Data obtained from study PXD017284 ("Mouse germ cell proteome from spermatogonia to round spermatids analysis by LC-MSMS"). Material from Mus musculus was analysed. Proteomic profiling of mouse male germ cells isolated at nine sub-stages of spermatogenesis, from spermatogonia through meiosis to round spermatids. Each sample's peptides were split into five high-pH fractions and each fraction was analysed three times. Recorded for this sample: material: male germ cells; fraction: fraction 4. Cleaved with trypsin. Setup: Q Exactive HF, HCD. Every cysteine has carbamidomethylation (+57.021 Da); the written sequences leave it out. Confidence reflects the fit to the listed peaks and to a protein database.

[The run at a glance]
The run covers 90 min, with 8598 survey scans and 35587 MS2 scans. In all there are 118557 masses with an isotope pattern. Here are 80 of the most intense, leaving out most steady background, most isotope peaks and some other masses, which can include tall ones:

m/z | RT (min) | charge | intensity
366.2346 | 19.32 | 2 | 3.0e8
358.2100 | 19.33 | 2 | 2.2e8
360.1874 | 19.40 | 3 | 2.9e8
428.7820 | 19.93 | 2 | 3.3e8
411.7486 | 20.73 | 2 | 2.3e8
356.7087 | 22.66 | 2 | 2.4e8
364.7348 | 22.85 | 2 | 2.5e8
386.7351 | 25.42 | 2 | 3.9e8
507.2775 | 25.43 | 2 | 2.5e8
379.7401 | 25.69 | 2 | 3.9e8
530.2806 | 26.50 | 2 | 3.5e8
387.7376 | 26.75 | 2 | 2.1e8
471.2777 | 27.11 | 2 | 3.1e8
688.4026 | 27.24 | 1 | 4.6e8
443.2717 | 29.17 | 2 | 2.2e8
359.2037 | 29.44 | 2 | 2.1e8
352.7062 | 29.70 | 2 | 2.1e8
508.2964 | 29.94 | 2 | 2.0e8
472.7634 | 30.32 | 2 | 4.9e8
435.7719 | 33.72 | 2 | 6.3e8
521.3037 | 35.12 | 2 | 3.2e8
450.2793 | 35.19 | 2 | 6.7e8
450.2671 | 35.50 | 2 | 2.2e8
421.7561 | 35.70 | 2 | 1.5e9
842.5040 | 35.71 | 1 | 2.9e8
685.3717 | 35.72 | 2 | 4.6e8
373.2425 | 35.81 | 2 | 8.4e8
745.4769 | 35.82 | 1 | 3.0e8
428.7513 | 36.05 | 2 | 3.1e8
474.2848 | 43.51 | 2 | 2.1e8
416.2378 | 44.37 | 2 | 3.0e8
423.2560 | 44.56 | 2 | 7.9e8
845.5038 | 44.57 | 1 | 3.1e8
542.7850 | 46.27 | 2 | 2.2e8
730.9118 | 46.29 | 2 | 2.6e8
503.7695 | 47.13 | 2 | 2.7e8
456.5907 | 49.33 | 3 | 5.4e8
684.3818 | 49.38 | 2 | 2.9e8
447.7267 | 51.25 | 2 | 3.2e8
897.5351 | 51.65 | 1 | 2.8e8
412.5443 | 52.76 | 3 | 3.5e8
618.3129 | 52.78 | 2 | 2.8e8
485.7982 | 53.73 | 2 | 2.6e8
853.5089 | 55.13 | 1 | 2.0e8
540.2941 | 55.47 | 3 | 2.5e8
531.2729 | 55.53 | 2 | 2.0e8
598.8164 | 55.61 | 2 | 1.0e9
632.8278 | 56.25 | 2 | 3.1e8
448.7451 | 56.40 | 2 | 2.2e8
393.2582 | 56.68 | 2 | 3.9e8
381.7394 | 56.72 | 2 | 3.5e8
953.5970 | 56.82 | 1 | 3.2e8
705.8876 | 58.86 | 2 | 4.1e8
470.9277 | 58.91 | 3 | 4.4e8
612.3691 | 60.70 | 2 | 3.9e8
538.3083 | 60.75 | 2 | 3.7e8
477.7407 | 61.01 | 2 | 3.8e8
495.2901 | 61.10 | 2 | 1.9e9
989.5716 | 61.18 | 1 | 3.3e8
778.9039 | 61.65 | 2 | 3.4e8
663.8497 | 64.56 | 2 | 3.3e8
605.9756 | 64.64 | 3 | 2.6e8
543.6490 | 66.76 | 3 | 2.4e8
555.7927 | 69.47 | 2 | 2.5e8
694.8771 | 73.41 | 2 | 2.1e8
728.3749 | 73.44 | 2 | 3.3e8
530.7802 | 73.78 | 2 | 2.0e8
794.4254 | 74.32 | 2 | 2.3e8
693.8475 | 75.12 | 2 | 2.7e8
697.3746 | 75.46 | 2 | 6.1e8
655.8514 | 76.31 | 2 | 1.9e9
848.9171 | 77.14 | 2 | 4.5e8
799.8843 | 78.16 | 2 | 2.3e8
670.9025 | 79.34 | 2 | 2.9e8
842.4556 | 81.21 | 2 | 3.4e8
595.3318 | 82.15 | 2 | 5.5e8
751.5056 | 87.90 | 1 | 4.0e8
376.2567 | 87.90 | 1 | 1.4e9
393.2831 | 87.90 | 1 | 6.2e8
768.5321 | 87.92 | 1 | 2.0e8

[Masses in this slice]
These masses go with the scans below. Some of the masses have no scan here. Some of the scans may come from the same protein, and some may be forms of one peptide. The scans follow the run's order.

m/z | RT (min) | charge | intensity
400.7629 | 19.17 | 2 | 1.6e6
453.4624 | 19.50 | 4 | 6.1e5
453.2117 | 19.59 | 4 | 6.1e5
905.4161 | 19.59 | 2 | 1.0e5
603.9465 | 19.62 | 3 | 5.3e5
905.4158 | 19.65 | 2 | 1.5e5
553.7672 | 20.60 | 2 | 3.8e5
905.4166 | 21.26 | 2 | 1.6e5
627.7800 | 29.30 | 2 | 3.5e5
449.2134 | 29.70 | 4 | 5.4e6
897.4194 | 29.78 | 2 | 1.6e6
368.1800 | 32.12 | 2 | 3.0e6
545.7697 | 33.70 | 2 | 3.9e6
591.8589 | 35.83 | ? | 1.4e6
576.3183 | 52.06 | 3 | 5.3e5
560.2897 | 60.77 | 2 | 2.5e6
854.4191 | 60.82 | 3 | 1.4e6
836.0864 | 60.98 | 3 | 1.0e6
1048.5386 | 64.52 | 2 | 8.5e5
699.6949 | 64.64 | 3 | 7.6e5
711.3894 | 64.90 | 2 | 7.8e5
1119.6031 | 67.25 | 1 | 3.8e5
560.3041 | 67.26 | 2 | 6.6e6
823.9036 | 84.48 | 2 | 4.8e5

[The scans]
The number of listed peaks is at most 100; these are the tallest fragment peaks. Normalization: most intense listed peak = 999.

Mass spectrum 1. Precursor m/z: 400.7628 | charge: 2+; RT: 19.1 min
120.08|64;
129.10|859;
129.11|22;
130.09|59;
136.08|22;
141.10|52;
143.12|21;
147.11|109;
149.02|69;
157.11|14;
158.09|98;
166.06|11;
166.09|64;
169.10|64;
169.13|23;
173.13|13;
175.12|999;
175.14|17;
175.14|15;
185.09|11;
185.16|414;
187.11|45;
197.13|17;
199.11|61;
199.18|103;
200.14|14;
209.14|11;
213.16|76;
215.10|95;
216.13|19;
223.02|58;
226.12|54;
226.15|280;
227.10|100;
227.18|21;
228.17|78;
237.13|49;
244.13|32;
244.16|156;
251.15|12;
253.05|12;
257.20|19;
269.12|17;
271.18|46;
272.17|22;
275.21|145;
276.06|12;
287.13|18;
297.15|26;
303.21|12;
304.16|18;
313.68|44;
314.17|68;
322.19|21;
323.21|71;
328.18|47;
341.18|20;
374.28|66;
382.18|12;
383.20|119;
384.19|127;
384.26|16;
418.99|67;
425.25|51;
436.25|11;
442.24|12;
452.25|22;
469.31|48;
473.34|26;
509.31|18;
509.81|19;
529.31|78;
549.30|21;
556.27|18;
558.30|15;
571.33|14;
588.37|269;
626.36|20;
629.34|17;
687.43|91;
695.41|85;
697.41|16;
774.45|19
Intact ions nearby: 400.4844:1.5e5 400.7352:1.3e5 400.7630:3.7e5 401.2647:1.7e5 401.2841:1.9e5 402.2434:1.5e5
Peaks accounted for: 147.11 = y1 | 275.21 = y2 | 374.28 = y3 | 473.34 = y4 | 588.37 = y5 | 687.43 = y6 | 213.16 = b2 | 328.18 = b3 | 129.10 = y1-H2O | 130.09 = y1-NH3 | 257.20 = y2-H2O | 185.16 = a2 | 314.17 = internal VDV
Proposed sequence: LVDVVKK (98%)
Protein: DNA topoisomerase 2-alpha (Top2a, Q01320) (or a close relative)

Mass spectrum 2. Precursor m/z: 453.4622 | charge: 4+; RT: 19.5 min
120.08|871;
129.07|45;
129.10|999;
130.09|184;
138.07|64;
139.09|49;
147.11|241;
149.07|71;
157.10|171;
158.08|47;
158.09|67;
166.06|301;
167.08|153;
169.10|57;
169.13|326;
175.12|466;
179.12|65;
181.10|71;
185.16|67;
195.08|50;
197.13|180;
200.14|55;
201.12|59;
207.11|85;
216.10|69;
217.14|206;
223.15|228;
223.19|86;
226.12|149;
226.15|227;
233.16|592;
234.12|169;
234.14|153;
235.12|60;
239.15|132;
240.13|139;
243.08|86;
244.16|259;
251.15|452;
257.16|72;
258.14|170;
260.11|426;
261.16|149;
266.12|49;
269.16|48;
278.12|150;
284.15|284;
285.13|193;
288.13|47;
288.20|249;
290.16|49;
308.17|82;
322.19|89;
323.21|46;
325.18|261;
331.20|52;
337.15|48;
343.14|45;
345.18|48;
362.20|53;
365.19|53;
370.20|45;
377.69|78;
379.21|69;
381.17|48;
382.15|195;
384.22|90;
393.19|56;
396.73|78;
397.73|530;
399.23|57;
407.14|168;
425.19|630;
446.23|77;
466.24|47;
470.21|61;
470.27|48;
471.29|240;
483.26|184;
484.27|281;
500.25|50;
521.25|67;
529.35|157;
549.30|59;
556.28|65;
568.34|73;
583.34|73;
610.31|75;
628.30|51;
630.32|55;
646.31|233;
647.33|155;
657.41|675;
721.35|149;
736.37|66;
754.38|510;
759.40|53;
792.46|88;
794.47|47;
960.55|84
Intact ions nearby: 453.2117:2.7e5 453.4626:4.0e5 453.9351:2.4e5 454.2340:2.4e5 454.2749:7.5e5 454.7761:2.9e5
Peaks accounted for: 147.11 = y1 | 234.14 = y2 | 362.20 = y3 | 556.28 = y5 | 754.38 = y7 | 377.69 = y7^2+ | 446.23 = y8^2+ | 610.31 = y12^2+ | 260.11 = b2 | 407.14 = b3 | 129.10 = y1-H2O | 130.09 = y1-NH3 | 345.18 = y3-NH3 | 736.37 = y7-H2O | 243.08 = b2-NH3 | 343.14 = b3-CH4SO
Proposed sequence: MQM(ox)PSSAGLHPTGHQSK isolated at M+1 (90%)
Protein: Ribosome biogenesis regulatory protein homolog (Rrs1, Q9CYH6)

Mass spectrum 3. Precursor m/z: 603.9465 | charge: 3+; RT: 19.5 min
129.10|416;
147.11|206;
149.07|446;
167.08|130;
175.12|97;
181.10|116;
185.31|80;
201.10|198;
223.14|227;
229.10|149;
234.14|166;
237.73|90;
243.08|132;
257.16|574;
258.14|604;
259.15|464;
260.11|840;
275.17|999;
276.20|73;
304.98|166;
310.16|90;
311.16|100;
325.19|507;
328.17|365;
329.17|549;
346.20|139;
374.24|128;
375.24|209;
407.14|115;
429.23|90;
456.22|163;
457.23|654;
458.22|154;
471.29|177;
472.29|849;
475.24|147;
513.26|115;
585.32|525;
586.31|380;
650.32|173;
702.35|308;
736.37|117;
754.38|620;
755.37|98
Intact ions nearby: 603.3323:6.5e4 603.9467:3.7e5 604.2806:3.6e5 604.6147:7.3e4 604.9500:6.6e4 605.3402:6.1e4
Peaks accounted for: 147.11 = y1 | 234.14 = y2 | 329.17 = y6^2+ | 754.38 = y7 | 702.35 = y14^2+ | 260.11 = b2 | 407.14 = b3 | 129.10 = y1-H2O | 736.37 = y7-H2O | 243.08 = b2-NH3
Proposed sequence: MQM(ox)PSSAGLHPTGHQSK (90%)
Protein: Ribosome biogenesis regulatory protein homolog (Rrs1, Q9CYH6)

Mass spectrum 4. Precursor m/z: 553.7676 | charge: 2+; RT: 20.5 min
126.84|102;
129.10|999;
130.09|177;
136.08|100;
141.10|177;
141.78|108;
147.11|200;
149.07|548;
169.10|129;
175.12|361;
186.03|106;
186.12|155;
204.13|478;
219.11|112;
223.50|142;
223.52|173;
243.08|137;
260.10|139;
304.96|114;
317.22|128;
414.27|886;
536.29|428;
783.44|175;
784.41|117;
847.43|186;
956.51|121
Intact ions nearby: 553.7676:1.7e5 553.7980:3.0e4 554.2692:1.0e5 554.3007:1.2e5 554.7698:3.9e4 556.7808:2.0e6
Peaks accounted for: 147.11 = y1 | 204.13 = y2 | 317.22 = y3 | 414.27 = y4 | 847.43 = y8 | 260.10 = b2 | 129.10 = y1-H2O | 130.09 = y1-NH3 | 186.12 = y2-H2O | 783.44 = y8-CH4SO | 243.08 = b2-NH3
Proposed sequence: MQSM(ox)QAPLGK (99%)
Protein: PR domain zinc finger protein 2 (Prdm2, A2A7B5)

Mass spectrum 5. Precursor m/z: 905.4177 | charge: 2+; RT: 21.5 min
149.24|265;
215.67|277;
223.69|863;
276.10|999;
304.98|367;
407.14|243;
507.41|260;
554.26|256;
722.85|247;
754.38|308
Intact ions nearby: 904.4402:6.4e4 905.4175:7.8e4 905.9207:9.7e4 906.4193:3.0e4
Peaks accounted for: 754.38 = y7 | 276.10 = b2 | 407.14 = b3
Proposed sequence: M(ox)QMPSSAGLHPTGHQSK (60%)
Protein: Ribosome biogenesis regulatory protein homolog (Rrs1, Q9CYH6), if the peptide is right

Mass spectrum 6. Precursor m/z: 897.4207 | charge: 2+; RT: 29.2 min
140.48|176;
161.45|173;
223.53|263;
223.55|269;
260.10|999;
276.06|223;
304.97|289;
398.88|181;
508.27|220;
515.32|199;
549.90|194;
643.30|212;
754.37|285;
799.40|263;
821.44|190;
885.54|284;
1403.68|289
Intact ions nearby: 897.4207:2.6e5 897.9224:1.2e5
Peaks accounted for: 754.37 = y7 | 1403.68 = y14 | 260.10 = b2
Proposed sequence: MQMPSSAGLHPTGHQSK (60%)
Protein: Ribosome biogenesis regulatory protein homolog (Rrs1, Q9CYH6), if the peptide is right

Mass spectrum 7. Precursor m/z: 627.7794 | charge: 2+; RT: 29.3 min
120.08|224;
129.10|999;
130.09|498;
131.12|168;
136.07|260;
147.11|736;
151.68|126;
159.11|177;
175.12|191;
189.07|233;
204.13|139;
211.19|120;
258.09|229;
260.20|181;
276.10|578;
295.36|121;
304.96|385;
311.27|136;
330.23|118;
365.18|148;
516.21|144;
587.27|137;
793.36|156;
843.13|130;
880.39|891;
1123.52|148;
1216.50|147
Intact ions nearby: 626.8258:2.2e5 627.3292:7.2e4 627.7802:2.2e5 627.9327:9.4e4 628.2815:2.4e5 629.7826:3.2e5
Peaks accounted for: 147.11 = y1 | 365.18 = y3 | 793.36 = y7 | 880.39 = y8 | 1123.52 = y11 | 189.07 = b2 | 276.10 = b3 | 129.10 = y1-H2O | 130.09 = y1-NH3 | 258.09 = b3-H2O | 120.08 = immonium F
Proposed sequence: MGSVSSGFHSMK (99%)
Protein: HORMA domain-containing protein 2 (Hormad2, Q5SQP1)

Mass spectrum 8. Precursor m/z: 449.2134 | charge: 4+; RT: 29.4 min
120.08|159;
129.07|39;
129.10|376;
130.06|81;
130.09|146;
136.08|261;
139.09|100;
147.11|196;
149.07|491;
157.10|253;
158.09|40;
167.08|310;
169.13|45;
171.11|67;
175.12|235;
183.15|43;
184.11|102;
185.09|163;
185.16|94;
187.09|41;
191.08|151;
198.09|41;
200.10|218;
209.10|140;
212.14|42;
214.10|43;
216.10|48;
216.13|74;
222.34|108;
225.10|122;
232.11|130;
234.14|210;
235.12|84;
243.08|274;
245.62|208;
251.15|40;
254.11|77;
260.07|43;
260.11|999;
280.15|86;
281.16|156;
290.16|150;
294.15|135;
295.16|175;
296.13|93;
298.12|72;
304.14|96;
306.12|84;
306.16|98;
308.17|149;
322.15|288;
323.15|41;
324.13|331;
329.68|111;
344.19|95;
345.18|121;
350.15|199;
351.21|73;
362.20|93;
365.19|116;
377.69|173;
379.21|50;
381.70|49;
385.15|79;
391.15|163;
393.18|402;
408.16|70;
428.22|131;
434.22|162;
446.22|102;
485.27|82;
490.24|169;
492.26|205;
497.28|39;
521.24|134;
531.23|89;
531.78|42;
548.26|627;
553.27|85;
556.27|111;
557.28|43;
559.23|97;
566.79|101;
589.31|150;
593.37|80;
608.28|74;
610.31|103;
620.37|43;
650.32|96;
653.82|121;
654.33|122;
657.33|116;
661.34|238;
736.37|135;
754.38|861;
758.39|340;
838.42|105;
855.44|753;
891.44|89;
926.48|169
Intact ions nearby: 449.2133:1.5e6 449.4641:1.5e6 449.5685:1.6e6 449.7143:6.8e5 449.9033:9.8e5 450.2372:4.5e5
Compared with scan 3, this peptide measures about 15.99 Da lighter. Shared peaks include scan 3's b2, y1, y2 and y7. Shifted by that mass: scan 3's b3 to 391.15.
Peaks accounted for: 147.11 = y1 | 234.14 = y2 | 362.20 = y3 | 657.33 = y6 | 754.38 = y7 | 377.69 = y7^2+ | 891.44 = y8 | 446.22 = y8^2+ | 566.79 = y11^2+ | 610.31 = y12^2+ | 653.82 = y13^2+ | 260.11 = b2 | 391.15 = b3 | 129.10 = y1-H2O | 130.09 = y1-NH3 | 216.13 = y2-H2O | 344.19 = y3-H2O | 345.18 = y3-NH3 | 736.37 = y7-H2O | 243.08 = b2-NH3 | 232.11 = a2 | 198.09 = internal SAG-H2O | 216.10 = internal SAG | 296.13 = internal TGH | 308.17 = internal GLH | 379.21 = internal AGLH | 393.18 = internal HPTG | 521.24 = internal PTGHQ | 608.28 = internal PTGHQS | 654.33 = y13^2+ isotope
Proposed sequence: MQMPSSAGLHPTGHQSK (99%)
Protein: Ribosome biogenesis regulatory protein homolog (Rrs1, Q9CYH6)

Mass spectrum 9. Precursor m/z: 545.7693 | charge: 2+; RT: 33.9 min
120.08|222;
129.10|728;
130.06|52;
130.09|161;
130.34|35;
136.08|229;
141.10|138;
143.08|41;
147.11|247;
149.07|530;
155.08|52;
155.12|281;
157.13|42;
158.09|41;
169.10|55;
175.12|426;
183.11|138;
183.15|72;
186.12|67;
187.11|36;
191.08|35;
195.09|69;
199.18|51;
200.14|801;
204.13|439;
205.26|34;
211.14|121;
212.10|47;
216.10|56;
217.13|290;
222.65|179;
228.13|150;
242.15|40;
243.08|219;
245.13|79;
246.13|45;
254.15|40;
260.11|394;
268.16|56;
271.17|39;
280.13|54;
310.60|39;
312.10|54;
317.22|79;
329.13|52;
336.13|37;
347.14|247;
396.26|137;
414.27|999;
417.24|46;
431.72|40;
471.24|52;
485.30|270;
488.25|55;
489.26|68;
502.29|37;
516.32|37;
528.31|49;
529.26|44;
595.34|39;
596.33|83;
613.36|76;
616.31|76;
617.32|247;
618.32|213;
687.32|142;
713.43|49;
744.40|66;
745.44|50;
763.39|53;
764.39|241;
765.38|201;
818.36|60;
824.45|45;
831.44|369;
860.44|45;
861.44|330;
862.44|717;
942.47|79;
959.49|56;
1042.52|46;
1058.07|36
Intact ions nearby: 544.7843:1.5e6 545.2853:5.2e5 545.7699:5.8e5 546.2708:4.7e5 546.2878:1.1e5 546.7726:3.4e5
Against scan 4, this peptide measures about 16.00 Da lighter. Recurring here: that scan's b2, y1, y2, y3 and y4. Moved by the same mass: scan 4's y8 to 831.44.
Peaks accounted for: 147.11 = y1 | 204.13 = y2 | 317.22 = y3 | 414.27 = y4 | 485.30 = y5 | 613.36 = y6 | 744.40 = y7 | 831.44 = y8 | 959.49 = y9 | 260.11 = b2 | 347.14 = b3 | 129.10 = y1-H2O | 130.09 = y1-NH3 | 186.12 = y2-H2O | 187.11 = y2-NH3 | 396.26 = y4-H2O | 596.33 = y6-NH3 | 942.47 = y9-NH3 | 471.24 = y9-H2O^2+ | 243.08 = b2-NH3 | 329.13 = b3-H2O | 268.16 = internal PLG
Proposed sequence: MQSMQAPLGK (99%)
Protein: PR domain zinc finger protein 2 (Prdm2, A2A7B5)

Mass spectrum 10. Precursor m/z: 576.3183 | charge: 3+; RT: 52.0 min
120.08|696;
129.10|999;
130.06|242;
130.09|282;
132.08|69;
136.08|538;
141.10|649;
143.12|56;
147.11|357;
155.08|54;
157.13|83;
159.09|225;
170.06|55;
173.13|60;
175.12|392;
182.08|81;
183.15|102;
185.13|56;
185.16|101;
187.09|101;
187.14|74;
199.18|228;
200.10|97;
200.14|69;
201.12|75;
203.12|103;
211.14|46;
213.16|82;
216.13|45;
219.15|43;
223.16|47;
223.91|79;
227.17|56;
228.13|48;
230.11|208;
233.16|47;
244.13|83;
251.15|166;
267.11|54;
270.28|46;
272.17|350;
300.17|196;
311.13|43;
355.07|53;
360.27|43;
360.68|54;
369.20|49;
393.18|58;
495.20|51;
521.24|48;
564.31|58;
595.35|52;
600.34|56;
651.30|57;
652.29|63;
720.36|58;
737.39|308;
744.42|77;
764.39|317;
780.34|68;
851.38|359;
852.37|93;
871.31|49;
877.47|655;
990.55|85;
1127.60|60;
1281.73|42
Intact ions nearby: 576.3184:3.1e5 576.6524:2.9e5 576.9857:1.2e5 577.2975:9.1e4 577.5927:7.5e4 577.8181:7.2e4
Peaks accounted for: 182.08 = y1 | 495.20 = y4 | 651.30 = y5 | 764.39 = y6 | 877.47 = y7 | 990.55 = y8 | 1127.60 = y9 | 564.31 = y9^2+ | 600.34 = b5 | 737.39 = b6 | 369.20 = b6^2+ | 720.36 = b6-NH3 | 360.68 = b6-NH3^2+ | 136.08 = immonium Y
Proposed sequence: KTQLEHILLRPDTY (99%)
Protein: DNA topoisomerase 2-alpha (Top2a, Q01320) (or a close relative)

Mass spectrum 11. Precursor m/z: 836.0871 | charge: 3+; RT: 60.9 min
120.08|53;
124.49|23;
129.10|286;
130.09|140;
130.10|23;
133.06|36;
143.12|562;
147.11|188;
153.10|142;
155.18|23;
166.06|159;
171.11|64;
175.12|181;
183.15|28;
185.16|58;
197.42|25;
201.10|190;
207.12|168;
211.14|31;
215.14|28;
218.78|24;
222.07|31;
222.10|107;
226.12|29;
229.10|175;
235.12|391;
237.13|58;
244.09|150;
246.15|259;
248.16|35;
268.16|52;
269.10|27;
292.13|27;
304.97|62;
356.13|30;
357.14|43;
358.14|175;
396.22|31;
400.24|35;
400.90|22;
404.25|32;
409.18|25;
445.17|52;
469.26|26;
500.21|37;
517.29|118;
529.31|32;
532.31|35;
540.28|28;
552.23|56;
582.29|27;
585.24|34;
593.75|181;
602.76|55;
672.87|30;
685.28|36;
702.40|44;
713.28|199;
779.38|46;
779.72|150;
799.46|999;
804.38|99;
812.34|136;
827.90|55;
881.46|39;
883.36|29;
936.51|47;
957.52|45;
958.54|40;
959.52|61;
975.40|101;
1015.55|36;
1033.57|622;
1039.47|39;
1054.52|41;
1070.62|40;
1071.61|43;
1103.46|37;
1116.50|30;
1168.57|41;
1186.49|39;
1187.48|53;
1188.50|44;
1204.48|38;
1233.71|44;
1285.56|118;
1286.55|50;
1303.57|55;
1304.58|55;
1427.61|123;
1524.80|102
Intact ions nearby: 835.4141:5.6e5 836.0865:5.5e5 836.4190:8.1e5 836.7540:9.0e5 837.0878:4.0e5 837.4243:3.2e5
Peaks accounted for: 147.11 = y1 | 404.25 = y4 | 532.31 = y5 | 702.40 = y7 | 799.46 = y8 | 400.24 = y8^2+ | 936.51 = y9 | 1033.57 = y10 | 517.29 = y10^2+ | 1233.71 = y12 | 1524.80 = y14 | 1054.52 = y19^2+ | 1168.57 = y21^2+ | 779.38 = y21^3+ | 171.11 = b2 | 268.16 = b3 | 883.36 = b8 | 129.10 = y1-H2O | 130.09 = y1-NH3 | 1015.55 = y10-H2O | 672.87 = y13-NH3^2+ | 153.10 = b2-H2O | 143.12 = a2 | 358.14 = internal PME | 445.17 = internal PMES
Proposed sequence: GIPMESMHVYQTVPHPGIQGSLK (99%)
Protein: Uroporphyrinogen-III synthase (Uros, P51163)

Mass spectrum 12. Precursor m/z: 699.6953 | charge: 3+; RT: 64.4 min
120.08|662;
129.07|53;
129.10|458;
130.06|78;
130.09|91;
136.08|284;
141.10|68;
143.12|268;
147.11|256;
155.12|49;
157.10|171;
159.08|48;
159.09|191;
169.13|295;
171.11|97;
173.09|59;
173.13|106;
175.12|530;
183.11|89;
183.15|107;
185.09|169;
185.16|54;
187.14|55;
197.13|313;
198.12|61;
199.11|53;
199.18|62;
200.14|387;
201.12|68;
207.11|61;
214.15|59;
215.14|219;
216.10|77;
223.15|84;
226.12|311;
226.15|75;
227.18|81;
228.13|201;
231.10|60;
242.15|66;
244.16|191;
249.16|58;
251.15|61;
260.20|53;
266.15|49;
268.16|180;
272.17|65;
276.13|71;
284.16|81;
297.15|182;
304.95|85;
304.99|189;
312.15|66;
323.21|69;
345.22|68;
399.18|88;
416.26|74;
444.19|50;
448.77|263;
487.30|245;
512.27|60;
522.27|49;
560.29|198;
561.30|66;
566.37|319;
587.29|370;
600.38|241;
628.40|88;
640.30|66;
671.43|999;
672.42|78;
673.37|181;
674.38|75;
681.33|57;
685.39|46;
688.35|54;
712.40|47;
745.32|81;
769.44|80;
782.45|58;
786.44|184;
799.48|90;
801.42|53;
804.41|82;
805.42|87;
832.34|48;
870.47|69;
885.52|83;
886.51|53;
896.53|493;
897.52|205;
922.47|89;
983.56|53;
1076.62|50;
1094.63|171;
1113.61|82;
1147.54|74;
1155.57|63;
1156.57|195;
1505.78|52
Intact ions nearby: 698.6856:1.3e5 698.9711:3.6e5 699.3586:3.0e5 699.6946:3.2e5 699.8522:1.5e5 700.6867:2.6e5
Peaks accounted for: 175.12 = y1 | 345.22 = y3 | 416.26 = y4 | 487.30 = y5 | 600.38 = y6 | 799.48 = y8 | 896.53 = y9 | 448.77 = y9^2+ | 1094.63 = y11 | 171.11 = b2 | 268.16 = b3 | 782.45 = y8-NH3 | 1076.62 = y11-H2O | 143.12 = a2
Proposed sequence: GLPVSCTAESPTPQALAAGIR isolated at M+1 (99%)
Protein: Uroporphyrinogen-III synthase (Uros, P51163)

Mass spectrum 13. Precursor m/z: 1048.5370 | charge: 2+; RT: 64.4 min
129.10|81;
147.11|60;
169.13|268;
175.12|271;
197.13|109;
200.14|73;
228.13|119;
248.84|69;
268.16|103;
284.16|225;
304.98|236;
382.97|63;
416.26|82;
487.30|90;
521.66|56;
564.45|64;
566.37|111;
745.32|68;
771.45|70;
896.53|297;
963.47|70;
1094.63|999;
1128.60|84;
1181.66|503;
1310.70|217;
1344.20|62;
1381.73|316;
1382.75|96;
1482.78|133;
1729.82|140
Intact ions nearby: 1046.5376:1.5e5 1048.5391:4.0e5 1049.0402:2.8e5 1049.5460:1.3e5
Peaks accounted for: 175.12 = y1 | 416.26 = y4 | 487.30 = y5 | 896.53 = y9 | 1094.63 = y11 | 1181.66 = y12 | 1310.70 = y13 | 1381.73 = y14 | 1482.78 = y15 | 1729.82 = y17 | 963.47 = y19^2+ | 268.16 = b3 | 169.13 = internal PV-CO | 197.13 = internal PV | 284.16 = internal PVS
Proposed sequence: GLPVSCTAESPTPQALAAGIR (99%)
Protein: Uroporphyrinogen-III synthase (Uros, P51163)

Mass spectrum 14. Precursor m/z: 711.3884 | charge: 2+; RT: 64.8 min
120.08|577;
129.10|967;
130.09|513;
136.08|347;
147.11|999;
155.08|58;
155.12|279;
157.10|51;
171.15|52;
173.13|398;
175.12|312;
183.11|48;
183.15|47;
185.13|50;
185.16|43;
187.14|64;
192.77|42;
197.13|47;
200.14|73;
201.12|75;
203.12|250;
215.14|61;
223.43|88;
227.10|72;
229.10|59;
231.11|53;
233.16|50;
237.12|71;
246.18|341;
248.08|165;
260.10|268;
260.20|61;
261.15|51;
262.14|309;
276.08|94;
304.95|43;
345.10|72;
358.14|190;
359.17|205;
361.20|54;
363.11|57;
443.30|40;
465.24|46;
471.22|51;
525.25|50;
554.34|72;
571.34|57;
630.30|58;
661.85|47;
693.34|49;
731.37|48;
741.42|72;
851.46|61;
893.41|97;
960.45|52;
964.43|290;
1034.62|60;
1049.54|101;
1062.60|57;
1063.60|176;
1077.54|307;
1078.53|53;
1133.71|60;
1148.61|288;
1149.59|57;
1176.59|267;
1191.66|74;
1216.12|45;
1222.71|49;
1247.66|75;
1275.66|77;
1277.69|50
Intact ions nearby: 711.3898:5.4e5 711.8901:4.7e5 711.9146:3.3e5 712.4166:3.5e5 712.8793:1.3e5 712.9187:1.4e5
Peaks accounted for: 147.11 = y1 | 246.18 = y2 | 851.46 = y8 | 1063.60 = y10 | 1191.66 = y11 | 661.85 = y12^2+ | 231.11 = b2 | 359.17 = b3 | 893.41 = b8 | 964.43 = b9 | 1077.54 = b10 | 1176.59 = b11 | 1275.66 = b12 | 129.10 = y1-H2O | 130.09 = y1-NH3 | 203.12 = a2 | 1049.54 = a10
Proposed sequence: VMQVLNADAIVVK with a sodium ion in place of a proton (+21.982 Da); the site is not settled (90%)
Protein: Staphylococcal nuclease domain-containing protein 1 (Snd1, Q78PY7)

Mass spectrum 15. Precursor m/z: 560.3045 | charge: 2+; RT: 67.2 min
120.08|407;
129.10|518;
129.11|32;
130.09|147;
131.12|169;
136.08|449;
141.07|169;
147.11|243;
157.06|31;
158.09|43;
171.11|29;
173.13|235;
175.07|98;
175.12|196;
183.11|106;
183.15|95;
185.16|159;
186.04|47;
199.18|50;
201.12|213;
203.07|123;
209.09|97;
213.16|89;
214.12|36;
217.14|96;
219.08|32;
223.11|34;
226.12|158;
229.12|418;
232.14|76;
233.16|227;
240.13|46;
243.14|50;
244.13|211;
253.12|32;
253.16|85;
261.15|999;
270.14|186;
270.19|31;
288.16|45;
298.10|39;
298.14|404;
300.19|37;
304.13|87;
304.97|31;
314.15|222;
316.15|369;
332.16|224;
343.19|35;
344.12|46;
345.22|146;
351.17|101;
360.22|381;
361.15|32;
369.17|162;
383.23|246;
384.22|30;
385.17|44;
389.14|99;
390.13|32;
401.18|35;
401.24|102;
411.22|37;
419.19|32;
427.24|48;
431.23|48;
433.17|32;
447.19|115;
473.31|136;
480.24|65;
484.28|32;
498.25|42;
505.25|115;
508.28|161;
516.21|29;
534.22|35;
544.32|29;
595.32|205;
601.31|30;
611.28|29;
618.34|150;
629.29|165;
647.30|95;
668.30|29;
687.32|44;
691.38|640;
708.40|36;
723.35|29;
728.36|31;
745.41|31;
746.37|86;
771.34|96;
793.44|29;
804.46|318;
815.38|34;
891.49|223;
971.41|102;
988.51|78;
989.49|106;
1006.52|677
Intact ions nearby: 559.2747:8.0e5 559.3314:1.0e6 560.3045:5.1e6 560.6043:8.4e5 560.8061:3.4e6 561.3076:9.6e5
Peaks accounted for: 147.11 = y1 | 261.15 = y2 | 360.22 = y3 | 473.31 = y4 | 691.38 = y6 | 804.46 = y7 | 891.49 = y8 | 1006.52 = y9 | 229.12 = b2 | 316.15 = b3 | 647.30 = b6 | 129.10 = y1-H2O | 130.09 = y1-NH3 | 243.14 = y2-H2O | 244.13 = y2-NH3 | 343.19 = y3-NH3 | 988.51 = y9-H2O | 989.49 = y9-NH3 | 298.14 = b3-H2O | 411.22 = b4-H2O | 629.29 = b6-H2O | 201.12 = a2 | 288.16 = a3 | 175.07 = internal N(deam)S-CO | 185.16 = internal LV-CO | 203.07 = internal N(deam)S | 213.16 = internal LV | 214.12 = internal VN | 219.08 = internal MS | 300.19 = internal SLV | 314.15 = internal SLM-H2O | 332.16 = internal SLM | 419.19 = internal SLMS | 431.23 = internal MSLV | 447.19 = internal N(deam)SLM
Proposed sequence: LN(deam)SLMSLVNK (98%)
Protein: 26S proteasome non-ATPase regulatory subunit 12 (Psmd12, Q9D8W5)

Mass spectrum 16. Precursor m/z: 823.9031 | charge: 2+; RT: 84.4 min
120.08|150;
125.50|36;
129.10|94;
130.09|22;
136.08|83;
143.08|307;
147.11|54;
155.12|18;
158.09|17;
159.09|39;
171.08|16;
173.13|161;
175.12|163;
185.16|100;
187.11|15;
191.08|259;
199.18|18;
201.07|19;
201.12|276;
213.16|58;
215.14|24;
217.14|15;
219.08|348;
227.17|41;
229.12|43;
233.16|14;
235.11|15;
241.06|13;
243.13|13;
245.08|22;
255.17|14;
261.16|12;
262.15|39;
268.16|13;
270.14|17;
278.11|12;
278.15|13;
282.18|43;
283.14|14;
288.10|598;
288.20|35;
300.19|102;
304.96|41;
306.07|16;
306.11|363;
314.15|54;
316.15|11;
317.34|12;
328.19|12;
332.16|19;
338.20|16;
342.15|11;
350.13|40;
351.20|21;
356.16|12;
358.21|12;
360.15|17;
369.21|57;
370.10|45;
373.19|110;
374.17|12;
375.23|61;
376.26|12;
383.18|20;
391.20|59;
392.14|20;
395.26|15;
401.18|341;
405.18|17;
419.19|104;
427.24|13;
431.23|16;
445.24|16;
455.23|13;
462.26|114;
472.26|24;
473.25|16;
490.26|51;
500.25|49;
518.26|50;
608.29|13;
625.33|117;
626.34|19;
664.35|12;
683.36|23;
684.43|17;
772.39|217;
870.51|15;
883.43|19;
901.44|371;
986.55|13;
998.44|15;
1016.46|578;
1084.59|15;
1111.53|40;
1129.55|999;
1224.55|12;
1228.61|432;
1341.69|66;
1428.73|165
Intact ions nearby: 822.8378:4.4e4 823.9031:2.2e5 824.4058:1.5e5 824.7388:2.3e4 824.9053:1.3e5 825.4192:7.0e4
Peaks accounted for: 175.12 = y1 | 288.20 = y2 | 375.23 = y3 | 462.26 = y4 | 625.33 = y5 | 772.39 = y6 | 901.44 = y7 | 1016.46 = y8 | 1129.55 = y9 | 1228.61 = y10 | 1341.69 = y11 | 1428.73 = y12 | 219.08 = b2 | 306.11 = b3 | 419.19 = b4 | 518.26 = b5 | 158.09 = y1-NH3 | 358.21 = y3-NH3 | 883.43 = y7-H2O | 1111.53 = y9-H2O | 201.07 = b2-H2O | 288.10 = b3-H2O | 401.18 = b4-H2O | 500.25 = b5-H2O | 191.08 = a2 | 278.11 = a3 | 391.20 = a4 | 490.26 = a5 | 173.13 = internal SL-CO | 185.16 = internal LV-CO | 201.12 = internal SL | 213.16 = internal LV | 229.12 = internal LD | 245.08 = internal DE | 282.18 = internal SLV-H2O | 300.19 = internal SLV | 314.15 = internal MSL-H2O | 328.19 = internal VLD | 332.16 = internal MSL | 392.14 = internal DEF | 431.23 = internal MSLV | 120.08 = immonium F | 136.08 = immonium Y
Proposed sequence: SMSLVLDEFYSSLR (99%)
Protein: GPN-loop GTPase 1 (Gpn1, Q8VCE2)

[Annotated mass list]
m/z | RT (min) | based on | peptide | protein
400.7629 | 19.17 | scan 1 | LVDVVKK | Top2a (or a close relative)
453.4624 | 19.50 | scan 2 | MQM(ox)PSSAGLHPTGHQSK isolated at M+1 | Rrs1
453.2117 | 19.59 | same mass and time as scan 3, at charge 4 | MQM(ox)PSSAGLHPTGHQSK | Rrs1
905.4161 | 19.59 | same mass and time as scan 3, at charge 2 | MQM(ox)PSSAGLHPTGHQSK | Rrs1
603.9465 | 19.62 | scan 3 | MQM(ox)PSSAGLHPTGHQSK | Rrs1
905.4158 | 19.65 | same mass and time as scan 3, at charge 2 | MQM(ox)PSSAGLHPTGHQSK | Rrs1
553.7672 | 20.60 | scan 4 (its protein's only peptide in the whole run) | MQSM(ox)QAPLGK | Prdm2 (rests on one peptide)
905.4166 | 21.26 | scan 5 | M(ox)QMPSSAGLHPTGHQSK (uncertain) | Rrs1, if the peptide is right
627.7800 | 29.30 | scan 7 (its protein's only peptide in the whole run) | MGSVSSGFHSMK | Hormad2 (rests on one peptide)
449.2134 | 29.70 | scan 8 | MQMPSSAGLHPTGHQSK | Rrs1
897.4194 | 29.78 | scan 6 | MQMPSSAGLHPTGHQSK (uncertain) | Rrs1, if the peptide is right
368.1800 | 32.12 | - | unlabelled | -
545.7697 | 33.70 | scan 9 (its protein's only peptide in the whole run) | MQSMQAPLGK | Prdm2 (rests on one peptide)
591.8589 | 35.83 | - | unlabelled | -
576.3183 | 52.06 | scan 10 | KTQLEHILLRPDTY | Top2a (or a close relative)
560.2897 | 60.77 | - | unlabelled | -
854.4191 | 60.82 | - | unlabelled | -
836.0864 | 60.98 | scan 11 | GIPMESMHVYQTVPHPGIQGSLK | Uros
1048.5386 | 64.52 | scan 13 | GLPVSCTAESPTPQALAAGIR | Uros
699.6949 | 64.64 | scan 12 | GLPVSCTAESPTPQALAAGIR isolated at M+1 | Uros
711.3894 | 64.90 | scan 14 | VMQVLNADAIVVK with a sodium ion in place of a proton (+21.982 Da) (unlocalised) | Snd1
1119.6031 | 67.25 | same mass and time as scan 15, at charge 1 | LN(deam)SLMSLVNK | Psmd12
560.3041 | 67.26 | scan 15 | LN(deam)SLMSLVNK | Psmd12
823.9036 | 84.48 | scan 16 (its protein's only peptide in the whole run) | SMSLVLDEFYSSLR | Gpn1 (rests on one peptide)

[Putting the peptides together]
- Scans 1 and 10: 2 peptides of DNA topoisomerase 2-alpha (Top2a, Q01320). These scans cover residues 36-49 and 336-342 of its 1528 residues. Each could also come from a close relative.
- Scans 11, 12 and 13: 2 peptides of Uroporphyrinogen-III synthase (Uros, P51163). These scans cover residues 159-181 and 236-256 of its 265 residues.